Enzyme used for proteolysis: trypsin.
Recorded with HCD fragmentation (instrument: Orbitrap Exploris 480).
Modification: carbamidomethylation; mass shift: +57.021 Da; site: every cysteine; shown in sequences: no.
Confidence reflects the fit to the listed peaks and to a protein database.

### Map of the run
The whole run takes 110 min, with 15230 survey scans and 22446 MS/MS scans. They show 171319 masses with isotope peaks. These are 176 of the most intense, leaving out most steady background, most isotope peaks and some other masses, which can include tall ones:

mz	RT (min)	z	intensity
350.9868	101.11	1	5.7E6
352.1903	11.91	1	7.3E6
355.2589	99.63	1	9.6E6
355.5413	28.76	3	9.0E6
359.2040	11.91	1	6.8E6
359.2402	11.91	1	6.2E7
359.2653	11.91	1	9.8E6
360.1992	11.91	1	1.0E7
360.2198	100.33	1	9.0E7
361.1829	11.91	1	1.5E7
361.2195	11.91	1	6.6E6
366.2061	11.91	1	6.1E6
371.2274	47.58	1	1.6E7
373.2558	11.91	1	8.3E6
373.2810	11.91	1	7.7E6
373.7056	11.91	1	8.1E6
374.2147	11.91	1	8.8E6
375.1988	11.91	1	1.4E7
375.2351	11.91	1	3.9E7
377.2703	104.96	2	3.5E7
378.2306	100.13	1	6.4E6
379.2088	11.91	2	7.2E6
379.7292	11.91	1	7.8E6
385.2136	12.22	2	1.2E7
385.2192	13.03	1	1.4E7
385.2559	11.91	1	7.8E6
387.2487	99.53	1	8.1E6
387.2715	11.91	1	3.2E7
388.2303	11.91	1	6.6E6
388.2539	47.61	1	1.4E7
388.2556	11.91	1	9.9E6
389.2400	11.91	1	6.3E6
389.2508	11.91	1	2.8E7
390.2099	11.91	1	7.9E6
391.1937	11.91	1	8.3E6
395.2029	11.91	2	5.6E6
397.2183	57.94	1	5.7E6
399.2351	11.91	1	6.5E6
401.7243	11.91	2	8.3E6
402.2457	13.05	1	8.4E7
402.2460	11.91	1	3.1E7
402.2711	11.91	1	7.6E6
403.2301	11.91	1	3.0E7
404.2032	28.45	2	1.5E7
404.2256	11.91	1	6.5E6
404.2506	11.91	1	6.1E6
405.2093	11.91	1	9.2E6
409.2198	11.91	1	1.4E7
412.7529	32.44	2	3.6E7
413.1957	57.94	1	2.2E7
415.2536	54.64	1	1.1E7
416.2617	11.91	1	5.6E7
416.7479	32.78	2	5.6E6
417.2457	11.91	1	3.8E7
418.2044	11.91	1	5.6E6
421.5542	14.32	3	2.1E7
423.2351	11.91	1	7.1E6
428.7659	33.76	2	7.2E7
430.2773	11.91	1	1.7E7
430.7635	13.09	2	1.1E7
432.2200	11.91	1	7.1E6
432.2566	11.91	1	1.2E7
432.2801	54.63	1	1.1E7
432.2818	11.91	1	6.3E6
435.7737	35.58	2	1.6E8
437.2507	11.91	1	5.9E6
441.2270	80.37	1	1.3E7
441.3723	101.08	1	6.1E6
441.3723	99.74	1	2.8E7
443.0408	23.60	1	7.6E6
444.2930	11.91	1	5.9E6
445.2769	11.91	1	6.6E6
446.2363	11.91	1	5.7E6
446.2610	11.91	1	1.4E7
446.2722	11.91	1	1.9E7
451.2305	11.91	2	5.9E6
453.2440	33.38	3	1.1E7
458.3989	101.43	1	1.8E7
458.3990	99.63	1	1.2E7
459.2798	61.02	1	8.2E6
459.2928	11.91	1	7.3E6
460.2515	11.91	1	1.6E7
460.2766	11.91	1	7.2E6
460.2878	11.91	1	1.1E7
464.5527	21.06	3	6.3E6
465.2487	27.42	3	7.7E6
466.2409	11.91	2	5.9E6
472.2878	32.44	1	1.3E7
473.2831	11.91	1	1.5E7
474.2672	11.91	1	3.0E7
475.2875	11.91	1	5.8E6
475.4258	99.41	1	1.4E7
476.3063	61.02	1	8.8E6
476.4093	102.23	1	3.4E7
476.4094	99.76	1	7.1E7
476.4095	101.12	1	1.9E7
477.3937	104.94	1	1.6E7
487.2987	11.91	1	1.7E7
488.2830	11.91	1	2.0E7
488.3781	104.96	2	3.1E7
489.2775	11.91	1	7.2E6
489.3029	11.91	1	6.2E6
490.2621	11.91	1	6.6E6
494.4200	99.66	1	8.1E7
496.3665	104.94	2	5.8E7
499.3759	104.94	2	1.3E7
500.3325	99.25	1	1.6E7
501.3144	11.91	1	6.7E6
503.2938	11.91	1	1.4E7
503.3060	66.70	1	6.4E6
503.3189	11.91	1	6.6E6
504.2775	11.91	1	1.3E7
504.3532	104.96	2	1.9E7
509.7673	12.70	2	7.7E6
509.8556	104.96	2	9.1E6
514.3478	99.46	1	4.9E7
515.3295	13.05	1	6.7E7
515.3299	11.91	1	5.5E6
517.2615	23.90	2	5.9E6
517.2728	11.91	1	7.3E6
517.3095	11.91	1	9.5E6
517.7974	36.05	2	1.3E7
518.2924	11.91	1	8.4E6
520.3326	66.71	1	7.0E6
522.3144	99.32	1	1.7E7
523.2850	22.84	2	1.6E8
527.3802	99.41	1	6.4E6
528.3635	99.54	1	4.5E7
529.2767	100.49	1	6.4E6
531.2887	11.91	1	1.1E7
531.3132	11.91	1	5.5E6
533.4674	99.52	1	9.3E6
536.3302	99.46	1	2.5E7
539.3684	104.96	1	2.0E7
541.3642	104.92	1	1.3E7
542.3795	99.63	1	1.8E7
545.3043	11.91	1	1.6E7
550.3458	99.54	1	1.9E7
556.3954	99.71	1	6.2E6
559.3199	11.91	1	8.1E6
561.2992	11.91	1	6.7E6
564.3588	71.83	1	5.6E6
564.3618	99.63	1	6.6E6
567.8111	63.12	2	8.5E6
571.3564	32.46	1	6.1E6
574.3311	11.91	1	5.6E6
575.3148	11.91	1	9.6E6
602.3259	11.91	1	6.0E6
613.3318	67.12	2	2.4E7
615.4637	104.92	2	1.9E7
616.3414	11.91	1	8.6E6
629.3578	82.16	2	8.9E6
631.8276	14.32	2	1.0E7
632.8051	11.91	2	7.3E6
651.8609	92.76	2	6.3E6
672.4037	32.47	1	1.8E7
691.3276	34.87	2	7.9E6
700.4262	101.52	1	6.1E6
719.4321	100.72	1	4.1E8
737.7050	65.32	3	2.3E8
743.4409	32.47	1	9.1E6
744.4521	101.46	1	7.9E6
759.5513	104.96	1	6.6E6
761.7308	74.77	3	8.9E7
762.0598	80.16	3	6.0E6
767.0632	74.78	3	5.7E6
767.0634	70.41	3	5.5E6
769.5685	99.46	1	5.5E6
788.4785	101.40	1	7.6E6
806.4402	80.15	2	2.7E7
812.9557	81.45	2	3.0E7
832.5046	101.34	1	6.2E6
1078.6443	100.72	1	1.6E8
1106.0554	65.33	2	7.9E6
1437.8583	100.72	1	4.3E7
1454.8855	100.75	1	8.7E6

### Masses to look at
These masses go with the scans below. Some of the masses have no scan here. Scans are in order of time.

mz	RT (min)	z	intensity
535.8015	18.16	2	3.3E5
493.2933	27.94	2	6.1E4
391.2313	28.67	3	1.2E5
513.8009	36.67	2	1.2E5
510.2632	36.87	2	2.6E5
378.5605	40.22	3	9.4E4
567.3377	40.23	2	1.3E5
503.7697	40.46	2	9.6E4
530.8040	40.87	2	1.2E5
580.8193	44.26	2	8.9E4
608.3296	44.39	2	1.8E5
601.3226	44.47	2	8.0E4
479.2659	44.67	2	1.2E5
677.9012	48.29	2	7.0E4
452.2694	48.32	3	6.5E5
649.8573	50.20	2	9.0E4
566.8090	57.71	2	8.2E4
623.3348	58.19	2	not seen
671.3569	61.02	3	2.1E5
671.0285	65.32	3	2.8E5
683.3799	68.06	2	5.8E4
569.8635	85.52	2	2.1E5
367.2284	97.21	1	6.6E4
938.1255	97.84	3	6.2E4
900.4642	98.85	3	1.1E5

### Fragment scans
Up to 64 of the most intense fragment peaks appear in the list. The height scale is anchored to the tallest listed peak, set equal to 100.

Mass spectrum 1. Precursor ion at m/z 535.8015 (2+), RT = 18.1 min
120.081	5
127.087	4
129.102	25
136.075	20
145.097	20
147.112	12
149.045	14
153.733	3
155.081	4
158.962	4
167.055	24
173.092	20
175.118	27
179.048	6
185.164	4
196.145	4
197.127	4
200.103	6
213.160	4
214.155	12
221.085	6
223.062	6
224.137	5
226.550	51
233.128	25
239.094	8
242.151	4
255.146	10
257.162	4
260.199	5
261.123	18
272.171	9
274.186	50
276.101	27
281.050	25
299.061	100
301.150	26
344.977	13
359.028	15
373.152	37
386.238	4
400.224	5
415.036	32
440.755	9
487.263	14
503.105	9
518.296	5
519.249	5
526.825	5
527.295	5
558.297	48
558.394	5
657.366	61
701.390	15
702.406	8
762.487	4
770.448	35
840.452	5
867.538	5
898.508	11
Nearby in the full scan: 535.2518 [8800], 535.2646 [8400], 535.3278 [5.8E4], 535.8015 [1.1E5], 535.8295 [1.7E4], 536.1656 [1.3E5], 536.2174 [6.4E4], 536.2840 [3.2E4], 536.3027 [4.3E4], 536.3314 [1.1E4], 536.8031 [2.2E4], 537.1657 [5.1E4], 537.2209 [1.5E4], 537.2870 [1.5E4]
Best hit: TAQIVASQPR
Posterior probability: 0.99
Other contenders: nothing close
Ion assignments:
120.081	5	unassigned
127.087	4	unassigned
129.102	25	unassigned
136.075	20	unassigned
145.097	20	a2
147.112	12	unassigned
149.045	14	unassigned
153.733	3	unassigned
155.081	4	b2-H2O
158.962	4	unassigned
167.055	24	unassigned
173.092	20	b2
175.118	27	y1
179.048	6	unassigned
185.164	4	unassigned
196.145	4	unassigned
197.127	4	unassigned
200.103	6	unassigned
213.160	4	unassigned
214.155	12	unassigned
221.085	6	unassigned
223.062	6	unassigned
224.137	5	unassigned
226.550	51	unassigned
233.128	25	unassigned
239.094	8	unassigned
242.151	4	unassigned
255.146	10	y2-NH3
257.162	4	unassigned
260.199	5	unassigned
261.123	18	unassigned
272.171	9	y2
274.186	50	unassigned
276.101	27	unassigned
281.050	25	unassigned
299.061	100	unassigned
301.150	26	b3
344.977	13	unassigned
359.028	15	unassigned
373.152	37	unassigned
386.238	4	unassigned
400.224	5	unassigned
415.036	32	unassigned
440.755	9	y8-H2O^2
487.263	14	y4
503.105	9	unassigned
518.296	5	unassigned
519.249	5	unassigned
526.825	5	unassigned
527.295	5	unassigned
558.297	48	y5
558.394	5	unassigned
657.366	61	y6
701.390	15	unassigned
702.406	8	unassigned
762.487	4	unassigned
770.448	35	y7
840.452	5	unassigned
867.538	5	unassigned
898.508	11	y8

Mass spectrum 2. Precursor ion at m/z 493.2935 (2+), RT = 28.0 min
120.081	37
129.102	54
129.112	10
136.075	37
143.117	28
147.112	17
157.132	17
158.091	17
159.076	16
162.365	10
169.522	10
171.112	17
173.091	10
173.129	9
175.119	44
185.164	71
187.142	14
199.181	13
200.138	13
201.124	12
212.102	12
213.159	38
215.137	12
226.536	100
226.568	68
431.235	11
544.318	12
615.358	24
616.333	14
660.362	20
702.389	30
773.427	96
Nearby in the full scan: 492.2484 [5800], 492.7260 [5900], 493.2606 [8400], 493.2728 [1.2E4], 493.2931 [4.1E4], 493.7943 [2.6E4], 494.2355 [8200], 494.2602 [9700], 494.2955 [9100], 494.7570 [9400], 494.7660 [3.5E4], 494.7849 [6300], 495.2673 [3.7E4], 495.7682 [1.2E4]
Best hit: LVASAIANAR
Posterior probability: 0.99
Other contenders: nothing close
Ion assignments:
120.081	37	unassigned
129.102	54	unassigned
129.112	10	immonium R
136.075	37	unassigned
143.117	28	unassigned
147.112	17	unassigned
157.132	17	unassigned
158.091	17	y1-NH3
159.076	16	unassigned
162.365	10	unassigned
169.522	10	unassigned
171.112	17	unassigned
173.091	10	unassigned
173.129	9	unassigned
175.119	44	y1
185.164	71	a2
187.142	14	unassigned
199.181	13	unassigned
200.138	13	unassigned
201.124	12	unassigned
212.102	12	unassigned
213.159	38	b2
215.137	12	unassigned
226.536	100	unassigned
226.568	68	unassigned
431.235	11	y4
544.318	12	y5
615.358	24	y6
616.333	14	unassigned
660.362	20	unassigned
702.389	30	y7
773.427	96	y8

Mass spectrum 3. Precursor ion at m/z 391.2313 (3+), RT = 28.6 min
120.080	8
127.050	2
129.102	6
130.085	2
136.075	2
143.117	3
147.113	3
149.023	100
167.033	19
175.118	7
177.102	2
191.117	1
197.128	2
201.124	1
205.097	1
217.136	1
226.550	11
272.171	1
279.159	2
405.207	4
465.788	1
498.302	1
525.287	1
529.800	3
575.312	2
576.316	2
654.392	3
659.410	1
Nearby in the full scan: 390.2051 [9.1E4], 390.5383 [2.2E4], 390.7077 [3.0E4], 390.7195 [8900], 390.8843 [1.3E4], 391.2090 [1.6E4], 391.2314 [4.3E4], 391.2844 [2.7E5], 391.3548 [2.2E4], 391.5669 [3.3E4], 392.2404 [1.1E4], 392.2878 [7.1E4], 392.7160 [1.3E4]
Best hit: LLRDVGITER
Posterior probability: 0.90
Other contenders: nothing close
Ion assignments:
120.080	8	unassigned
127.050	2	unassigned
129.102	6	unassigned
130.085	2	unassigned
136.075	2	unassigned
143.117	3	unassigned
147.113	3	unassigned
149.023	100	unassigned
167.033	19	unassigned
175.118	7	y1
177.102	2	unassigned
191.117	1	unassigned
197.128	2	unassigned
201.124	1	unassigned
205.097	1	unassigned
217.136	1	unassigned
226.550	11	unassigned
272.171	1	unassigned
279.159	2	unassigned
405.207	4	y3
465.788	1	unassigned
498.302	1	b4
525.287	1	unassigned
529.800	3	y9^2
575.312	2	y5
576.316	2	unassigned
654.392	3	b6
659.410	1	unassigned

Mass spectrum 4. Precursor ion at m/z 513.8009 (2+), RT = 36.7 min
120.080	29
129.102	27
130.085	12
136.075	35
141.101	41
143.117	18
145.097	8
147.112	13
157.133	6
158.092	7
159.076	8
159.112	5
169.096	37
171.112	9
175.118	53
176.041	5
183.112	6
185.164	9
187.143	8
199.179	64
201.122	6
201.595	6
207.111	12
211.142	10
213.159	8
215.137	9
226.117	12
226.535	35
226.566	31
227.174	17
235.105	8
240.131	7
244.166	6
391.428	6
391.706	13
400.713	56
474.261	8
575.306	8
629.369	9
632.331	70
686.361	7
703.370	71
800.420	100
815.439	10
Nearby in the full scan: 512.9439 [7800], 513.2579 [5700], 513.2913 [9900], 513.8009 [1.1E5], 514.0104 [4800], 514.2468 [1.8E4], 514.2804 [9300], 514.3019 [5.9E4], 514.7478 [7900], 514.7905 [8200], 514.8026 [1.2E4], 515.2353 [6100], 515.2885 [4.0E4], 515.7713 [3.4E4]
Best hit: LIPAGTGLER
Posterior probability: 0.99
Other contenders: nothing close
Ion assignments:
120.080	29	unassigned
129.102	27	unassigned
130.085	12	unassigned
136.075	35	unassigned
141.101	41	internal PA-CO
143.117	18	internal GL-CO
145.097	8	unassigned
147.112	13	unassigned
157.133	6	unassigned
158.092	7	y1-NH3
159.076	8	internal GT
159.112	5	unassigned
169.096	37	internal PA
171.112	9	internal GL
175.118	53	y1
176.041	5	unassigned
183.112	6	unassigned
185.164	9	unassigned
187.143	8	unassigned
199.179	64	a2
201.122	6	unassigned
201.595	6	unassigned
207.111	12	unassigned
211.142	10	internal IP
213.159	8	unassigned
215.137	9	unassigned
226.117	12	internal PAG
226.535	35	unassigned
226.566	31	unassigned
227.174	17	b2
235.105	8	unassigned
240.131	7	unassigned
244.166	6	unassigned
391.428	6	unassigned
391.706	13	y8-H2O^2
400.713	56	y8^2
474.261	8	y4
575.306	8	y5
629.369	9	unassigned
632.331	70	y6
686.361	7	unassigned
703.370	71	y7
800.420	100	y8
815.439	10	unassigned

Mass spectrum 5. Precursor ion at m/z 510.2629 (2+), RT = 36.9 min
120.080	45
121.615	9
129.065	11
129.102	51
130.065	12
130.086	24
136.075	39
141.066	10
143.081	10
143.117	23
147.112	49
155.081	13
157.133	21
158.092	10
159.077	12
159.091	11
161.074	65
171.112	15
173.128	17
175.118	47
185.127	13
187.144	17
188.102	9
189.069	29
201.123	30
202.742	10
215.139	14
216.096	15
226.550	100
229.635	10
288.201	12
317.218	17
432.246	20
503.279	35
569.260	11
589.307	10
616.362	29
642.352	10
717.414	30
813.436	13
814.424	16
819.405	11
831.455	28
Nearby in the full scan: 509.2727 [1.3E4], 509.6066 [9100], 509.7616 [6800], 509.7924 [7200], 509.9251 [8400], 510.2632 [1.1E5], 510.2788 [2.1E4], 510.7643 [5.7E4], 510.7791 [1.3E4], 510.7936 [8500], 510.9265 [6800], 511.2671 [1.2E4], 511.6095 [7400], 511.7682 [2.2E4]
Best hit: GMNTLADAVK
Posterior probability: 0.99
Other contenders: nothing close
Ion assignments:
120.080	45	unassigned
121.615	9	unassigned
129.065	11	unassigned
129.102	51	y1-H2O
130.065	12	unassigned
130.086	24	y1-NH3
136.075	39	unassigned
141.066	10	unassigned
143.081	10	unassigned
143.117	23	unassigned
147.112	49	y1
155.081	13	unassigned
157.133	21	unassigned
158.092	10	unassigned
159.077	12	unassigned
159.091	11	unassigned
161.074	65	a2
171.112	15	unassigned
173.128	17	unassigned
175.118	47	unassigned
185.127	13	unassigned
187.144	17	unassigned
188.102	9	unassigned
189.069	29	b2
201.123	30	unassigned
202.742	10	unassigned
215.139	14	unassigned
216.096	15	unassigned
226.550	100	unassigned
229.635	10	unassigned
288.201	12	unassigned
317.218	17	y3
432.246	20	y4
503.279	35	y5
569.260	11	unassigned
589.307	10	unassigned
616.362	29	y6
642.352	10	unassigned
717.414	30	y7
813.436	13	y8-H2O
814.424	16	y8-NH3
819.405	11	unassigned
831.455	28	y8

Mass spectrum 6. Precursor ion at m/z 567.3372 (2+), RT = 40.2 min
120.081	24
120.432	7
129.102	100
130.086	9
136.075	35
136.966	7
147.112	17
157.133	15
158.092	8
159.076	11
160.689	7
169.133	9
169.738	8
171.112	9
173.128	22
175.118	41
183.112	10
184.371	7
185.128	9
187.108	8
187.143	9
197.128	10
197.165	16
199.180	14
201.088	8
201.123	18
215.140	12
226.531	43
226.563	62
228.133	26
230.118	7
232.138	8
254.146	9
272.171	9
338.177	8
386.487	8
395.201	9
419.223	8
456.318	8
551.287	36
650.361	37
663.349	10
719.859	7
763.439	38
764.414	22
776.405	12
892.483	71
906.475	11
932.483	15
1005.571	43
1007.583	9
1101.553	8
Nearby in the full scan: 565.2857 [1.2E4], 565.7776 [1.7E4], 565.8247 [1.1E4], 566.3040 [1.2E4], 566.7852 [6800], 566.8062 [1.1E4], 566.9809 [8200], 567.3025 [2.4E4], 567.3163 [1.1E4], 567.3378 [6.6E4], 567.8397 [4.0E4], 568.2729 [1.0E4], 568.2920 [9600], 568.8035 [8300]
Best hit: KLEIVGVGYR
Posterior probability: 0.98
Other contenders: nothing close
Ion assignments:
120.081	24	unassigned
120.432	7	unassigned
129.102	100	unassigned
130.086	9	unassigned
136.075	35	immonium Y
136.966	7	unassigned
147.112	17	unassigned
157.133	15	unassigned
158.092	8	y1-NH3
159.076	11	unassigned
160.689	7	unassigned
169.133	9	unassigned
169.738	8	unassigned
171.112	9	unassigned
173.128	22	unassigned
175.118	41	y1
183.112	10	unassigned
184.371	7	unassigned
185.128	9	unassigned
187.108	8	unassigned
187.143	9	unassigned
197.128	10	unassigned
197.165	16	unassigned
199.180	14	unassigned
201.088	8	unassigned
201.123	18	unassigned
215.140	12	unassigned
226.531	43	unassigned
226.563	62	unassigned
228.133	26	unassigned
230.118	7	unassigned
232.138	8	unassigned
254.146	9	unassigned
272.171	9	unassigned
338.177	8	y2
386.487	8	unassigned
395.201	9	y3
419.223	8	unassigned
456.318	8	unassigned
551.287	36	y5
650.361	37	y6
663.349	10	unassigned
719.859	7	unassigned
763.439	38	y7
764.414	22	unassigned
776.405	12	unassigned
892.483	71	y8
906.475	11	unassigned
932.483	15	unassigned
1005.571	43	y9
1007.583	9	unassigned
1101.553	8	unassigned

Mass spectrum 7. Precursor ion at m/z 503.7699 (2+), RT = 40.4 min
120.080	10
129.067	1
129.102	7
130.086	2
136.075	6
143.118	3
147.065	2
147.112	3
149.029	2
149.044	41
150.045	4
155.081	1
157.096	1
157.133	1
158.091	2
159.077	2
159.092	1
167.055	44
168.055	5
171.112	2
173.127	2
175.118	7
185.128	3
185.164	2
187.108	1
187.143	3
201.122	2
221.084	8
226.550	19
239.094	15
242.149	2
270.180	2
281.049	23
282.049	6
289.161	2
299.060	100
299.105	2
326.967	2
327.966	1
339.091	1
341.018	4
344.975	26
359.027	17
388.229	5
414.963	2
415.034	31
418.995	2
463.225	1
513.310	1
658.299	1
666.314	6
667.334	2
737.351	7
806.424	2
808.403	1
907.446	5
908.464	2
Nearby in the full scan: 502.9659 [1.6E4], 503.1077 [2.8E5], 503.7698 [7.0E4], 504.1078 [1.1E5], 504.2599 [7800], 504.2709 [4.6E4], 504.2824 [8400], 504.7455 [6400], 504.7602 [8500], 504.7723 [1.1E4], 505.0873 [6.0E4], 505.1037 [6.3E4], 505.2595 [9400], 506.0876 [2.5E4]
Best hit: VGLAYDVGGR
Posterior probability: 0.90
Other contenders: nothing close
Ion assignments:
120.080	10	unassigned
129.067	1	unassigned
129.102	7	a2
130.086	2	unassigned
136.075	6	immonium Y
143.118	3	unassigned
147.065	2	unassigned
147.112	3	unassigned
149.029	2	unassigned
149.044	41	unassigned
150.045	4	unassigned
155.081	1	unassigned
157.096	1	b2
157.133	1	unassigned
158.091	2	y1-NH3
159.077	2	unassigned
159.092	1	unassigned
167.055	44	unassigned
168.055	5	unassigned
171.112	2	unassigned
173.127	2	unassigned
175.118	7	y1
185.128	3	unassigned
185.164	2	unassigned
187.108	1	unassigned
187.143	3	unassigned
201.122	2	unassigned
221.084	8	unassigned
226.550	19	unassigned
239.094	15	unassigned
242.149	2	unassigned
270.180	2	b3
281.049	23	unassigned
282.049	6	unassigned
289.161	2	y3
299.060	100	unassigned
299.105	2	unassigned
326.967	2	unassigned
327.966	1	unassigned
339.091	1	unassigned
341.018	4	unassigned
344.975	26	unassigned
359.027	17	unassigned
388.229	5	y4
414.963	2	unassigned
415.034	31	unassigned
418.995	2	unassigned
463.225	1	unassigned
513.310	1	unassigned
658.299	1	unassigned
666.314	6	y6
667.334	2	unassigned
737.351	7	y7
806.424	2	unassigned
808.403	1	unassigned
907.446	5	unassigned
908.464	2	unassigned

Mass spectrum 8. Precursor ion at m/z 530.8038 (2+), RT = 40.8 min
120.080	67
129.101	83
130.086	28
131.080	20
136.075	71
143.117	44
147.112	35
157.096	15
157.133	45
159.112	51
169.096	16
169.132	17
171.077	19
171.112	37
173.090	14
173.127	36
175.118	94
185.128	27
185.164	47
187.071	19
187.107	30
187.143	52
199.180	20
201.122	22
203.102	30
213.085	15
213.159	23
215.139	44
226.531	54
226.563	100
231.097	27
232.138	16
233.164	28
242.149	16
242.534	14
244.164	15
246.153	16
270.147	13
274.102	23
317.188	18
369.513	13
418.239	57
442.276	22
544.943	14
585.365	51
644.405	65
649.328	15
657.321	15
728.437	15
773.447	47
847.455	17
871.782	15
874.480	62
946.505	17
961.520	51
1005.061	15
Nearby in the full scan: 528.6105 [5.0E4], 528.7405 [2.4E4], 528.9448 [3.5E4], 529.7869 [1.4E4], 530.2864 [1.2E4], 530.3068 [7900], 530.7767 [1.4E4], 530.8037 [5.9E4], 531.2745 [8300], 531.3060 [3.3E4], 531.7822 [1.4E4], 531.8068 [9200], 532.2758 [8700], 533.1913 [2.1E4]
Best hit: VSTELLTAAR
Posterior probability: 0.99
Other contenders: nothing close
Ion assignments:
120.080	67	unassigned
129.101	83	unassigned
130.086	28	unassigned
131.080	20	unassigned
136.075	71	unassigned
143.117	44	unassigned
147.112	35	unassigned
157.096	15	unassigned
157.133	45	unassigned
159.112	51	a2
169.096	16	b2-H2O
169.132	17	unassigned
171.077	19	unassigned
171.112	37	unassigned
173.090	14	unassigned
173.127	36	unassigned
175.118	94	y1
185.128	27	unassigned
185.164	47	unassigned
187.071	19	unassigned
187.107	30	b2
187.143	52	unassigned
199.180	20	unassigned
201.122	22	unassigned
203.102	30	unassigned
213.085	15	unassigned
213.159	23	unassigned
215.139	44	unassigned
226.531	54	unassigned
226.563	100	unassigned
231.097	27	unassigned
232.138	16	unassigned
233.164	28	unassigned
242.149	16	unassigned
242.534	14	unassigned
244.164	15	unassigned
246.153	16	y2
270.147	13	b3-H2O
274.102	23	unassigned
317.188	18	y3
369.513	13	unassigned
418.239	57	y4
442.276	22	unassigned
544.943	14	unassigned
585.365	51	unassigned
644.405	65	y6
649.328	15	unassigned
657.321	15	unassigned
728.437	15	unassigned
773.447	47	y7
847.455	17	unassigned
871.782	15	unassigned
874.480	62	y8
946.505	17	unassigned
961.520	51	y9
1005.061	15	unassigned

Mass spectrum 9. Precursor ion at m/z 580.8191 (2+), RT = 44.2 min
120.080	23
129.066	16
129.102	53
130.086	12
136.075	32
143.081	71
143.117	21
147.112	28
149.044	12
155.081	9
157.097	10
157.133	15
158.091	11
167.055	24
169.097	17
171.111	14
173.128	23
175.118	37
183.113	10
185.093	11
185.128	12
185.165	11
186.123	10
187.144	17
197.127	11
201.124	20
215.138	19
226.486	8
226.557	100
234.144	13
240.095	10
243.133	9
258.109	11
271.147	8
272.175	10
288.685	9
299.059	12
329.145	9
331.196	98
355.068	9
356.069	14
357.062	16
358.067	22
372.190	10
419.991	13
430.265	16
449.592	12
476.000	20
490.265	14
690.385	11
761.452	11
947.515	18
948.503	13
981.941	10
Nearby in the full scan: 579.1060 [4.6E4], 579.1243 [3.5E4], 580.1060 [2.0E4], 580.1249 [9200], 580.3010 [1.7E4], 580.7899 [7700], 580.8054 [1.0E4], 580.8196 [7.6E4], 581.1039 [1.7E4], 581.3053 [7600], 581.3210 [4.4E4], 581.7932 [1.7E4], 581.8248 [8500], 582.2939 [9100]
Best hit: AAAGEAFIVPSK
Posterior probability: 0.99
Other contenders: nothing close
Ion assignments:
120.080	23	immonium F
129.066	16	unassigned
129.102	53	y1-H2O
130.086	12	y1-NH3
136.075	32	unassigned
143.081	71	b2
143.117	21	unassigned
147.112	28	y1
149.044	12	unassigned
155.081	9	unassigned
157.097	10	unassigned
157.133	15	unassigned
158.091	11	unassigned
167.055	24	unassigned
169.097	17	unassigned
171.111	14	unassigned
173.128	23	unassigned
175.118	37	unassigned
183.113	10	unassigned
185.093	11	unassigned
185.128	12	unassigned
185.165	11	unassigned
186.123	10	a3
187.144	17	unassigned
197.127	11	unassigned
201.124	20	unassigned
215.138	19	unassigned
226.486	8	unassigned
226.557	100	unassigned
234.144	13	y2
240.095	10	internal AGE-H2O
243.133	9	unassigned
258.109	11	internal AGE
271.147	8	unassigned
272.175	10	unassigned
288.685	9	unassigned
299.059	12	unassigned
329.145	9	internal AAGE
331.196	98	y3
355.068	9	unassigned
356.069	14	unassigned
357.062	16	unassigned
358.067	22	unassigned
372.190	10	unassigned
419.991	13	unassigned
430.265	16	y4
449.592	12	unassigned
476.000	20	unassigned
490.265	14	unassigned
690.385	11	unassigned
761.452	11	y7
947.515	18	y9
948.503	13	unassigned
981.941	10	unassigned

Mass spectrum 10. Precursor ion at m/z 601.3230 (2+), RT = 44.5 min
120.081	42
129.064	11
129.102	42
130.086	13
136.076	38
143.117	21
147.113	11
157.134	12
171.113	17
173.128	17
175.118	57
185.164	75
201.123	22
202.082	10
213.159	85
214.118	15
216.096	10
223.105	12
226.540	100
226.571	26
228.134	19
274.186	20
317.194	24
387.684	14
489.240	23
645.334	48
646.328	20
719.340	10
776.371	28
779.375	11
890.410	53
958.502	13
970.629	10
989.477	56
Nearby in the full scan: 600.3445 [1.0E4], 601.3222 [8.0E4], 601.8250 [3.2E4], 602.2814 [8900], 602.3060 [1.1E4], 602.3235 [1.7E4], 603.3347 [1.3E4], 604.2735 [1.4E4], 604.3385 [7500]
Best hit: IVVNMGVGDAAR
Posterior probability: 0.99
Other contenders: nothing close
Ion assignments:
120.081	42	unassigned
129.064	11	unassigned
129.102	42	unassigned
130.086	13	unassigned
136.076	38	unassigned
143.117	21	unassigned
147.113	11	unassigned
157.134	12	unassigned
171.113	17	unassigned
173.128	17	unassigned
175.118	57	y1
185.164	75	a2
201.123	22	unassigned
202.082	10	unassigned
213.159	85	b2
214.118	15	internal VN
216.096	10	unassigned
223.105	12	unassigned
226.540	100	unassigned
226.571	26	unassigned
228.134	19	unassigned
274.186	20	unassigned
317.194	24	y3
387.684	14	unassigned
489.240	23	y5
645.334	48	y7
646.328	20	unassigned
719.340	10	unassigned
776.371	28	y8
779.375	11	unassigned
890.410	53	y9
958.502	13	unassigned
970.629	10	unassigned
989.477	56	y10

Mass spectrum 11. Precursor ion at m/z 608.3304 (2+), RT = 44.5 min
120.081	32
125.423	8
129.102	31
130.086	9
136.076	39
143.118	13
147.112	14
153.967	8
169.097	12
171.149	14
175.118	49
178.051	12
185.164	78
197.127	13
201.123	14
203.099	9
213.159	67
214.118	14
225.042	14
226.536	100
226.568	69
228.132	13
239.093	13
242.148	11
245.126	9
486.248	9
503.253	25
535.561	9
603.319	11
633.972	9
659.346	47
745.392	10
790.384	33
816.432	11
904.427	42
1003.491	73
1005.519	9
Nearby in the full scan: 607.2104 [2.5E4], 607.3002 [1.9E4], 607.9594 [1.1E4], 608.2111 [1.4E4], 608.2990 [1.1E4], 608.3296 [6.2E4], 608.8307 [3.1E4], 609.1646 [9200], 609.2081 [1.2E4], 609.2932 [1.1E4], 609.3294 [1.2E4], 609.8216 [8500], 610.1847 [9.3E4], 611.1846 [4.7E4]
Best hit: none found

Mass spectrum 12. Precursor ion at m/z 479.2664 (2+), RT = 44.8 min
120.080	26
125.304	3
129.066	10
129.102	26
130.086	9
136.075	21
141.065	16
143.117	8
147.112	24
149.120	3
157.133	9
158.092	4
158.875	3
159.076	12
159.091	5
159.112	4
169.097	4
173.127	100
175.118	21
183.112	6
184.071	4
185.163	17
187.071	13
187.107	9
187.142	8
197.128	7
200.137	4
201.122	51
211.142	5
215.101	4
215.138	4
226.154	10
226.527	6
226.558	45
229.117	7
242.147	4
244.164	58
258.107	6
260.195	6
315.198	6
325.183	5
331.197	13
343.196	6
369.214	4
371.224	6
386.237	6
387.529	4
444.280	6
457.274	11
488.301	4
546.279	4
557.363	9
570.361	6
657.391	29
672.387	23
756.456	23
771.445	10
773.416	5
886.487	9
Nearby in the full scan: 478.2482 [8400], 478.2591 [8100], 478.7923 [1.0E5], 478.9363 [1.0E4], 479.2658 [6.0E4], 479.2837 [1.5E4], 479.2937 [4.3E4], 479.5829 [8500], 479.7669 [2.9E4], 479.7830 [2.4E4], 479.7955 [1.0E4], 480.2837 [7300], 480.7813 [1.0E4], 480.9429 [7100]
Best hit: ADVDLLSPK
Posterior probability: 0.99
Other contenders: nothing close
Ion assignments:
120.080	26	unassigned
125.304	3	unassigned
129.066	10	unassigned
129.102	26	y1-H2O
130.086	9	y1-NH3
136.075	21	unassigned
141.065	16	unassigned
143.117	8	unassigned
147.112	24	y1
149.120	3	unassigned
157.133	9	unassigned
158.092	4	unassigned
158.875	3	unassigned
159.076	12	a2
159.091	5	unassigned
159.112	4	unassigned
169.097	4	unassigned
173.127	100	unassigned
175.118	21	unassigned
183.112	6	unassigned
184.071	4	unassigned
185.163	17	unassigned
187.071	13	b2
187.107	9	unassigned
187.142	8	unassigned
197.128	7	unassigned
200.137	4	unassigned
201.122	51	unassigned
211.142	5	unassigned
215.101	4	unassigned
215.138	4	unassigned
226.154	10	y2-H2O
226.527	6	unassigned
226.558	45	unassigned
229.117	7	unassigned
242.147	4	unassigned
244.164	58	y2
258.107	6	unassigned
260.195	6	unassigned
315.198	6	unassigned
325.183	5	unassigned
331.197	13	y3
343.196	6	unassigned
369.214	4	unassigned
371.224	6	unassigned
386.237	6	y7^2
387.529	4	unassigned
444.280	6	y4
457.274	11	unassigned
488.301	4	unassigned
546.279	4	unassigned
557.363	9	y5
570.361	6	unassigned
657.391	29	unassigned
672.387	23	y6
756.456	23	unassigned
771.445	10	unassigned
773.416	5	unassigned
886.487	9	y8

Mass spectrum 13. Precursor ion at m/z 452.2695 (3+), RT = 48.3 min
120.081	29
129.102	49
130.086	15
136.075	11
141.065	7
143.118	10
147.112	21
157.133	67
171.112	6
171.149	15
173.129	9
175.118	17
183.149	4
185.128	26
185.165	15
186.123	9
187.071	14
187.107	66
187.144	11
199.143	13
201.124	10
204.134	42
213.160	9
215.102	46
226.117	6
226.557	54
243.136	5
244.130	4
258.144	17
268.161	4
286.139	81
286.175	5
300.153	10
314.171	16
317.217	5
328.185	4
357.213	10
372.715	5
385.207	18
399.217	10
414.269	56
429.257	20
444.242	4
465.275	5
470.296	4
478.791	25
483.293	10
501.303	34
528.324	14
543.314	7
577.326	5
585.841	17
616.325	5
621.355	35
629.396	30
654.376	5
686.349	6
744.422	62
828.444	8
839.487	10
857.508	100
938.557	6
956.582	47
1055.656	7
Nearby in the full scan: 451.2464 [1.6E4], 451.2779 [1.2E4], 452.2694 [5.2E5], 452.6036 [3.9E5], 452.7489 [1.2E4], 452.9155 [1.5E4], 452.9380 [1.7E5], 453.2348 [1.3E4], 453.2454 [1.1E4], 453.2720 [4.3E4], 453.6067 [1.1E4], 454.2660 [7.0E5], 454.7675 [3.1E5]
Best hit: IADVVLDKSPLGK
Posterior probability: 0.99
Other contenders: nothing close
Ion assignments:
120.081	29	unassigned
129.102	49	y1-H2O
130.086	15	y1-NH3
136.075	11	unassigned
141.065	7	unassigned
143.118	10	internal LG-CO
147.112	21	y1
157.133	67	a2
171.112	6	internal LG
171.149	15	internal VV-CO
173.129	9	unassigned
175.118	17	unassigned
183.149	4	unassigned
185.128	26	b2
185.165	15	internal VL-CO
186.123	9	y2-H2O
187.071	14	internal AD
187.107	66	y2-NH3
187.144	11	unassigned
199.143	13	internal VV
201.124	10	unassigned
204.134	42	y2
213.160	9	internal VL
215.102	46	internal DV
226.117	6	unassigned
226.557	54	unassigned
243.136	5	unassigned
244.130	4	internal DK
258.144	17	unassigned
268.161	4	unassigned
286.139	81	internal ADV
286.175	5	unassigned
300.153	10	b3
314.171	16	internal DVV
317.217	5	y3
328.185	4	internal VLD
357.213	10	internal LDK
372.715	5	y7^2
385.207	18	internal ADVV
399.217	10	unassigned
414.269	56	y4
429.257	20	y8^2
444.242	4	internal LDKS
465.275	5	unassigned
470.296	4	unassigned
478.791	25	y9^2
483.293	10	y5-H2O
501.303	34	y5
528.324	14	y10^2
543.314	7	unassigned
577.326	5	y11-NH3^2
585.841	17	y11^2
616.325	5	unassigned
621.355	35	y12^2
629.396	30	y6
654.376	5	unassigned
686.349	6	unassigned
744.422	62	y7
828.444	8	unassigned
839.487	10	unassigned
857.508	100	y8
938.557	6	y9-H2O
956.582	47	y9
1055.656	7	unassigned

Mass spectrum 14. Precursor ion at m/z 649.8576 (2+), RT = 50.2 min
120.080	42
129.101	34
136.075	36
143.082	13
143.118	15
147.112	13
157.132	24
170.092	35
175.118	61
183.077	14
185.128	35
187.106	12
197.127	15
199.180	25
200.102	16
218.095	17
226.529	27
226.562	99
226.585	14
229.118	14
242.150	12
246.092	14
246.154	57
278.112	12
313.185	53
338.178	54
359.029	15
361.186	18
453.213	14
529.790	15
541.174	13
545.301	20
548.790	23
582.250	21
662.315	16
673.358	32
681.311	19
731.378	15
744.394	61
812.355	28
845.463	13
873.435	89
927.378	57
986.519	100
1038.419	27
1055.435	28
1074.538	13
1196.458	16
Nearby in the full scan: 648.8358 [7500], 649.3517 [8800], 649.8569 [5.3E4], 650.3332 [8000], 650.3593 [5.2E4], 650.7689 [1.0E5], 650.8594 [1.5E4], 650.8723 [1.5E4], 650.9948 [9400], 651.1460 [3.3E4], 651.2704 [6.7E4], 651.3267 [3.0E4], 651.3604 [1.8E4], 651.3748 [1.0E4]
Best hit: LAQLEAQLADAR
Posterior probability: 0.99
Other contenders: nothing close
Ion assignments:
120.080	42	unassigned
129.101	34	unassigned
136.075	36	unassigned
143.082	13	unassigned
143.118	15	unassigned
147.112	13	unassigned
157.132	24	a2
170.092	35	unassigned
175.118	61	y1
183.077	14	unassigned
185.128	35	b2
187.106	12	unassigned
197.127	15	unassigned
199.180	25	unassigned
200.102	16	internal AQ
218.095	17	unassigned
226.529	27	unassigned
226.562	99	unassigned
226.585	14	unassigned
229.118	14	unassigned
242.150	12	internal QL
246.092	14	unassigned
246.154	57	y2
278.112	12	unassigned
313.185	53	b3
338.178	54	unassigned
359.029	15	unassigned
361.186	18	unassigned
453.213	14	unassigned
529.790	15	unassigned
541.174	13	unassigned
545.301	20	y5
548.790	23	y10-H2O^2
582.250	21	unassigned
662.315	16	unassigned
673.358	32	y6
681.311	19	unassigned
731.378	15	unassigned
744.394	61	y7
812.355	28	unassigned
845.463	13	unassigned
873.435	89	y8
927.378	57	unassigned
986.519	100	y9
1038.419	27	unassigned
1055.435	28	unassigned
1074.538	13	unassigned
1196.458	16	unassigned
Further peaks fit a co-eluting peptide: NMQDMVEDYR, charge 2, m/z 650.77; its peaks: y2 338.178, y4 582.250, y5 681.311, y6 812.355, y7 927.378, y8 1055.435

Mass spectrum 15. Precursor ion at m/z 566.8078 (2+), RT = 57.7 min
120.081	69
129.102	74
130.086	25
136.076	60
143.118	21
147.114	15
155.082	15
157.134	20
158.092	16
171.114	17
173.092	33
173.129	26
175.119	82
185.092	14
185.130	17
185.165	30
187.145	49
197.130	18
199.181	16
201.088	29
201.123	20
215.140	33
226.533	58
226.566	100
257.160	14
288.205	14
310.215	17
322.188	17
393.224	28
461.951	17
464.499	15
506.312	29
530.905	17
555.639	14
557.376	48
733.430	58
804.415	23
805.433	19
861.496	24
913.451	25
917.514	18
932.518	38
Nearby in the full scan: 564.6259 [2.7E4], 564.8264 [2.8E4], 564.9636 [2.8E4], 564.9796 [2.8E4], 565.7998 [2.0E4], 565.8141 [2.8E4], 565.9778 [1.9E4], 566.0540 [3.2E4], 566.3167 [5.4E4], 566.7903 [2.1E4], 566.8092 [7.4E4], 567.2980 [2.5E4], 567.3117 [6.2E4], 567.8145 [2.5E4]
Best hit: EAAQNILAFR
Posterior probability: 0.99
Other contenders: nothing close
Ion assignments:
120.081	69	immonium F
129.102	74	unassigned
130.086	25	unassigned
136.076	60	unassigned
143.118	21	unassigned
147.114	15	unassigned
155.082	15	unassigned
157.134	20	unassigned
158.092	16	y1-NH3
171.114	17	unassigned
173.092	33	a2
173.129	26	unassigned
175.119	82	y1
185.092	14	unassigned
185.130	17	unassigned
185.165	30	unassigned
187.145	49	unassigned
197.130	18	unassigned
199.181	16	unassigned
201.088	29	b2
201.123	20	unassigned
215.140	33	unassigned
226.533	58	unassigned
226.566	100	unassigned
257.160	14	unassigned
288.205	14	unassigned
310.215	17	unassigned
322.188	17	y2
393.224	28	y3
461.951	17	unassigned
464.499	15	unassigned
506.312	29	y4
530.905	17	unassigned
555.639	14	unassigned
557.376	48	unassigned
733.430	58	y6
804.415	23	unassigned
805.433	19	unassigned
861.496	24	y7
913.451	25	unassigned
917.514	18	unassigned
932.518	38	y8

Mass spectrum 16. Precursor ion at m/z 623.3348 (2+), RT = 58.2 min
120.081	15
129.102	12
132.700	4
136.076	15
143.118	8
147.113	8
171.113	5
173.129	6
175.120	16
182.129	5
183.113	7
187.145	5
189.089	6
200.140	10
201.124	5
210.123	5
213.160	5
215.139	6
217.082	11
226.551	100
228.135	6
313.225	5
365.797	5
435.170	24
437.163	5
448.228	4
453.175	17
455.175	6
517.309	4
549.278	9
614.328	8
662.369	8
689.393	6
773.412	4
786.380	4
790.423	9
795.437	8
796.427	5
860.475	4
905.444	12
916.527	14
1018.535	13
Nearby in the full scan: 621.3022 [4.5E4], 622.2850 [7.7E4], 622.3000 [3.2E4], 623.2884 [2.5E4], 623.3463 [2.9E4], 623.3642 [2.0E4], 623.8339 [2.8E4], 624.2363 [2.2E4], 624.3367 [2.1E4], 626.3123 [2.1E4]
Best hit: QVLDQLTLCR
Posterior probability: 0.99
Other contenders: nothing close
Ion assignments:
120.081	15	unassigned
129.102	12	unassigned
132.700	4	unassigned
136.076	15	unassigned
143.118	8	unassigned
147.113	8	unassigned
171.113	5	unassigned
173.129	6	unassigned
175.120	16	y1
182.129	5	unassigned
183.113	7	unassigned
187.145	5	unassigned
189.089	6	unassigned
200.140	10	a2
201.124	5	unassigned
210.123	5	b2-H2O
213.160	5	unassigned
215.139	6	unassigned
217.082	11	unassigned
226.551	100	unassigned
228.135	6	b2
313.225	5	a3
365.797	5	unassigned
435.170	24	unassigned
437.163	5	unassigned
448.228	4	y3
453.175	17	unassigned
455.175	6	unassigned
517.309	4	unassigned
549.278	9	y4
614.328	8	parent-H2O^2
662.369	8	y5
689.393	6	unassigned
773.412	4	y6-NH3
786.380	4	unassigned
790.423	9	y6
795.437	8	unassigned
796.427	5	unassigned
860.475	4	unassigned
905.444	12	y7
916.527	14	unassigned
1018.535	13	y8

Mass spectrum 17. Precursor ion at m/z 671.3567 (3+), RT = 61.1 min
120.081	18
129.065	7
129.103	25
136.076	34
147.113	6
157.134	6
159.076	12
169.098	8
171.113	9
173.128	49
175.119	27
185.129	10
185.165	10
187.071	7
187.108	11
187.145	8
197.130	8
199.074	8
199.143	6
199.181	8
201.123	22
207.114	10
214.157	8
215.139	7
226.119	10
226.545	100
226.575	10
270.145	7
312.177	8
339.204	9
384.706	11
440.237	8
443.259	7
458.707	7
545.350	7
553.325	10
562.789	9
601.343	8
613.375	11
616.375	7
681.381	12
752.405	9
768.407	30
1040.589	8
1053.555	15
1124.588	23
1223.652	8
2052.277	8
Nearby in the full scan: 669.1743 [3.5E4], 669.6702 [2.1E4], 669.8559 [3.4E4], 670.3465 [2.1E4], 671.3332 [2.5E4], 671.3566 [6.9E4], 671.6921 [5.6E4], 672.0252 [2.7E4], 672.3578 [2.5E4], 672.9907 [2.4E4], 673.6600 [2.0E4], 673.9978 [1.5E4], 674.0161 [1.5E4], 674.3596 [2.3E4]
Best hit: TVSPQLYVAN[+0.9840]GISGAIQHR
Posterior probability: 0.95
Other contenders: nothing close
Ion assignments:
120.081	18	unassigned
129.065	7	internal GA
129.103	25	unassigned
136.076	34	immonium Y
147.113	6	unassigned
157.134	6	internal AI-CO
159.076	12	internal AN[+0.9840]-CO
169.098	8	internal VS-H2O
171.113	9	internal VA
173.128	49	a2
175.119	27	y1
185.129	10	internal AI
185.165	10	unassigned
187.071	7	internal AN[+0.9840]
187.108	11	internal VS
187.145	8	unassigned
197.130	8	unassigned
199.074	8	unassigned
199.143	6	unassigned
199.181	8	unassigned
201.123	22	b2
207.114	10	unassigned
214.157	8	unassigned
215.139	7	unassigned
226.119	10	internal PQ
226.545	100	unassigned
226.575	10	unassigned
270.145	7	b3-H2O
312.177	8	y2
339.204	9	internal PQL
384.706	11	y7^2
440.237	8	y3
443.259	7	unassigned
458.707	7	unassigned
545.350	7	unassigned
553.325	10	y4
562.789	9	y11^2
601.343	8	unassigned
613.375	11	unassigned
616.375	7	unassigned
681.381	12	y6
752.405	9	unassigned
768.407	30	y7
1040.589	8	unassigned
1053.555	15	y10
1124.588	23	y11
1223.652	8	y12
2052.277	8	unassigned

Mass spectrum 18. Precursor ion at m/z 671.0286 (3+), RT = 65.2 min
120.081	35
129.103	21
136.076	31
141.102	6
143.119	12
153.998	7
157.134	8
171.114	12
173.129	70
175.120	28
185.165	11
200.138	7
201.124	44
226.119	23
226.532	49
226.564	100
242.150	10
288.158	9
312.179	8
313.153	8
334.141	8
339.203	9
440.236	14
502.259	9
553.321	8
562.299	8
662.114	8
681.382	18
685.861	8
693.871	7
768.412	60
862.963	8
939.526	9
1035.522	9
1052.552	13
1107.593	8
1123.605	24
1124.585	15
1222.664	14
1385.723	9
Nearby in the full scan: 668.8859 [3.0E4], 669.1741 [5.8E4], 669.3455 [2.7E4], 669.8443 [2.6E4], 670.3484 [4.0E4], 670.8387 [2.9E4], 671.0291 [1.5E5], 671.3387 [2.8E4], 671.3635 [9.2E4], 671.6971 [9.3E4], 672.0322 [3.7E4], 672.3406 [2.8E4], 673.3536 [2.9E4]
Compared with scan 17, the neutral mass is about 0.98 Da lighter. The peaks in common include scan 17's b2, y1, y2, y3, y4, y6 and y7. Moved by the same mass, divided by the ion's charge: scan 17's y10 to 1052.552, y11 to 1123.605, y11^2 to 562.299, y12 to 1222.664.
Best hit: TVSPQLYVANGISGAIQHR
Posterior probability: 0.99
Other contenders: nothing close
Ion assignments:
120.081	35	unassigned
129.103	21	unassigned
136.076	31	immonium Y
141.102	6	unassigned
143.119	12	internal VA-CO
153.998	7	unassigned
157.134	8	unassigned
171.114	12	internal VA
173.129	70	a2
175.120	28	y1
185.165	11	unassigned
200.138	7	unassigned
201.124	44	b2
226.119	23	internal PQ
226.532	49	unassigned
226.564	100	unassigned
242.150	10	internal QL
288.158	9	b3
312.179	8	y2
313.153	8	internal SPQ
334.141	8	unassigned
339.203	9	internal PQL
440.236	14	y3
502.259	9	unassigned
553.321	8	y4
562.299	8	y11^2
662.114	8	unassigned
681.382	18	y6
685.861	8	unassigned
693.871	7	unassigned
768.412	60	y7
862.963	8	unassigned
939.526	9	unassigned
1035.522	9	y10-NH3
1052.552	13	y10
1107.593	8	unassigned
1123.605	24	y11
1124.585	15	unassigned
1222.664	14	y12
1385.723	9	y13

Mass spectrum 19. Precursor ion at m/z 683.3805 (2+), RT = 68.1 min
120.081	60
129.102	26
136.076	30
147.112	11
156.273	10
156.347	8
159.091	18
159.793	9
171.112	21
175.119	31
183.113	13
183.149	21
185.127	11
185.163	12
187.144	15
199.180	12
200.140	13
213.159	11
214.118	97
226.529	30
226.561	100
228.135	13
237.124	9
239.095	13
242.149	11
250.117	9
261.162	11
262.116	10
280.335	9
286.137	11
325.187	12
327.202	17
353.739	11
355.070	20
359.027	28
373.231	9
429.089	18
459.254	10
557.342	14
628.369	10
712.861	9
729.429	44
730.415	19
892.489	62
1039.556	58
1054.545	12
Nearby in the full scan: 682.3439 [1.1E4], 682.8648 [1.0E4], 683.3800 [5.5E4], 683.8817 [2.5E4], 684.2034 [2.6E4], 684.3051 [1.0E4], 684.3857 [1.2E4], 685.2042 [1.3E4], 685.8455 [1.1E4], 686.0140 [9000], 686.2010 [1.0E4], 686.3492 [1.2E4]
Best hit: VNIFYTAPTAIR
Posterior probability: 0.99
Other contenders: nothing close
Ion assignments:
120.081	60	immonium F
129.102	26	unassigned
136.076	30	immonium Y
147.112	11	unassigned
156.273	10	unassigned
156.347	8	unassigned
159.091	18	unassigned
159.793	9	unassigned
171.112	21	unassigned
175.119	31	y1
183.113	13	unassigned
183.149	21	unassigned
185.127	11	internal AI
185.163	12	unassigned
187.144	15	unassigned
199.180	12	unassigned
200.140	13	internal NI-CO
213.159	11	unassigned
214.118	97	b2
226.529	30	unassigned
226.561	100	unassigned
228.135	13	internal NI
237.124	9	unassigned
239.095	13	unassigned
242.149	11	unassigned
250.117	9	unassigned
261.162	11	internal IF
262.116	10	unassigned
280.335	9	unassigned
286.137	11	unassigned
325.187	12	unassigned
327.202	17	b3
353.739	11	unassigned
355.070	20	unassigned
359.027	28	unassigned
373.231	9	unassigned
429.089	18	unassigned
459.254	10	unassigned
557.342	14	y5
628.369	10	y6
712.861	9	unassigned
729.429	44	y7
730.415	19	unassigned
892.489	62	y8
1039.556	58	y9
1054.545	12	unassigned

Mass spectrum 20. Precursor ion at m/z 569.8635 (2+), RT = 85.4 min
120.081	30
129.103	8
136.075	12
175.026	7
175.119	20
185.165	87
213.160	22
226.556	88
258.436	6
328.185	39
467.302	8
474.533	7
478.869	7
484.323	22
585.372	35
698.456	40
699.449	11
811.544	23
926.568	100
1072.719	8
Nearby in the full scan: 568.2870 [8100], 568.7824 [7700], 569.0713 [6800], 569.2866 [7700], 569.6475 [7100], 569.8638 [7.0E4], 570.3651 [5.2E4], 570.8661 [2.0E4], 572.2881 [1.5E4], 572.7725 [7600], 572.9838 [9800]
Best hit: VIDLLTPLVR
Posterior probability: 0.99
Other contenders: nothing close
Ion assignments:
120.081	30	unassigned
129.103	8	unassigned
136.075	12	unassigned
175.026	7	unassigned
175.119	20	y1
185.165	87	a2
213.160	22	b2
226.556	88	unassigned
258.436	6	unassigned
328.185	39	b3
467.302	8	y4-NH3
474.533	7	unassigned
478.869	7	unassigned
484.323	22	y4
585.372	35	y5
698.456	40	y6
699.449	11	unassigned
811.544	23	y7
926.568	100	y8
1072.719	8	unassigned

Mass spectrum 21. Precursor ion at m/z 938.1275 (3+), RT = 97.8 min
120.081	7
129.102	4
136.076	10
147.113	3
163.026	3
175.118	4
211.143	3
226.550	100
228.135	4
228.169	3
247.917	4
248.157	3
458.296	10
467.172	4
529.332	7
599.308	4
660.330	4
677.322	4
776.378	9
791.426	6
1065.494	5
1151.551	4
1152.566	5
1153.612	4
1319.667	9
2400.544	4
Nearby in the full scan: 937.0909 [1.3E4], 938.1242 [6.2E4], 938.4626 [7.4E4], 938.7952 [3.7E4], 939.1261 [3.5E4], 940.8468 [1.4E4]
Best hit: YSTDPIVSSDIVTDPASCIFDAPLTK
Posterior probability: 0.90
Other contenders: nothing close
Ion assignments:
120.081	7	immonium F
129.102	4	y1-H2O
136.076	10	immonium Y
147.113	3	y1
163.026	3	unassigned
175.118	4	unassigned
211.143	3	unassigned
226.550	100	unassigned
228.135	4	unassigned
228.169	3	unassigned
247.917	4	unassigned
248.157	3	y2
458.296	10	y4
467.172	4	b4
529.332	7	y5
599.308	4	unassigned
660.330	4	y12^2
677.322	4	b6
776.378	9	b7
791.426	6	y7
1065.494	5	b10
1151.551	4	unassigned
1152.566	5	unassigned
1153.612	4	unassigned
1319.667	9	y12
2400.544	4	unassigned

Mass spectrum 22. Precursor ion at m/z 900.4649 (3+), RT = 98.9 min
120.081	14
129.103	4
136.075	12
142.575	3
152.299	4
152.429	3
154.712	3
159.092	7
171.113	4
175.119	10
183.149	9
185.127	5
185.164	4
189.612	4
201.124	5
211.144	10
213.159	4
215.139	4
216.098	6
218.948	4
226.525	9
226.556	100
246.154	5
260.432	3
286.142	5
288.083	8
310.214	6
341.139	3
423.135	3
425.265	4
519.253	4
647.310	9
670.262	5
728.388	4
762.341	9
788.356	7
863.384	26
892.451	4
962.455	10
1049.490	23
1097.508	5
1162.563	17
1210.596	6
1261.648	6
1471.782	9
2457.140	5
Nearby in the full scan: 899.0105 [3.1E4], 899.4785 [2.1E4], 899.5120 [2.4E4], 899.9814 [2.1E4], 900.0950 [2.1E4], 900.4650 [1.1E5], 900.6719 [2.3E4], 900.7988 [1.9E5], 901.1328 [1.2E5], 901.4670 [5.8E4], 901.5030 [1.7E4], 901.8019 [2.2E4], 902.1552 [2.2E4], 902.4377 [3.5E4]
Best hit: DGDVATEVIGGTLPLVLSVTDQSGEAR
Posterior probability: 0.90
Other contenders: nothing close
Ion assignments:
120.081	14	unassigned
129.103	4	unassigned
136.075	12	unassigned
142.575	3	unassigned
152.299	4	unassigned
152.429	3	unassigned
154.712	3	unassigned
159.092	7	unassigned
171.113	4	unassigned
175.119	10	y1
183.149	9	unassigned
185.127	5	unassigned
185.164	4	unassigned
189.612	4	unassigned
201.124	5	unassigned
211.144	10	unassigned
213.159	4	unassigned
215.139	4	unassigned
216.098	6	internal GGT
218.948	4	unassigned
226.525	9	unassigned
226.556	100	unassigned
246.154	5	y2
260.432	3	unassigned
286.142	5	internal DVA
288.083	8	b3
310.214	6	internal PLV
341.139	3	unassigned
423.135	3	unassigned
425.265	4	unassigned
519.253	4	y5
647.310	9	y6
670.262	5	b7-H2O
728.388	4	unassigned
762.341	9	y7
788.356	7	unassigned
863.384	26	y8
892.451	4	unassigned
962.455	10	y9
1049.490	23	y10
1097.508	5	b12-H2O
1162.563	17	y11
1210.596	6	b13-H2O
1261.648	6	y12
1471.782	9	y14
2457.140	5	unassigned

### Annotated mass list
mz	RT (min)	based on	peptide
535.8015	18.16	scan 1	TAQIVASQPR
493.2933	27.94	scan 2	LVASAIANAR
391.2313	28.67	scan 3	LLRDVGITER
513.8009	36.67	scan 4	LIPAGTGLER
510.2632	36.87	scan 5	GMNTLADAVK
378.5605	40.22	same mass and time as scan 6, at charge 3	KLEIVGVGYR
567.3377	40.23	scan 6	KLEIVGVGYR
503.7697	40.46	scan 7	VGLAYDVGGR
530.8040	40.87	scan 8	VSTELLTAAR
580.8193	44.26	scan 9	AAAGEAFIVPSK
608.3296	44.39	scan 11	no label
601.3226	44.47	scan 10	IVVNMGVGDAAR
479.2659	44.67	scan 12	ADVDLLSPK
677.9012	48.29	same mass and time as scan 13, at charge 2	IADVVLDKSPLGK
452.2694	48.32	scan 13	IADVVLDKSPLGK
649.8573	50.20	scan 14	LAQLEAQLADAR
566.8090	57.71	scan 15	EAAQNILAFR
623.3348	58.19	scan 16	QVLDQLTLCR
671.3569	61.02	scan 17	TVSPQLYVAN[+0.9840]GISGAIQHR
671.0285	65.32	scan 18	TVSPQLYVANGISGAIQHR
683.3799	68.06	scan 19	VNIFYTAPTAIR
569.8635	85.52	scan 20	VIDLLTPLVR
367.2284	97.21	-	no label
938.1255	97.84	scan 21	YSTDPIVSSDIVTDPASCIFDAPLTK
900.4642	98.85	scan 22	DGDVATEVIGGTLPLVLSVTDQSGEAR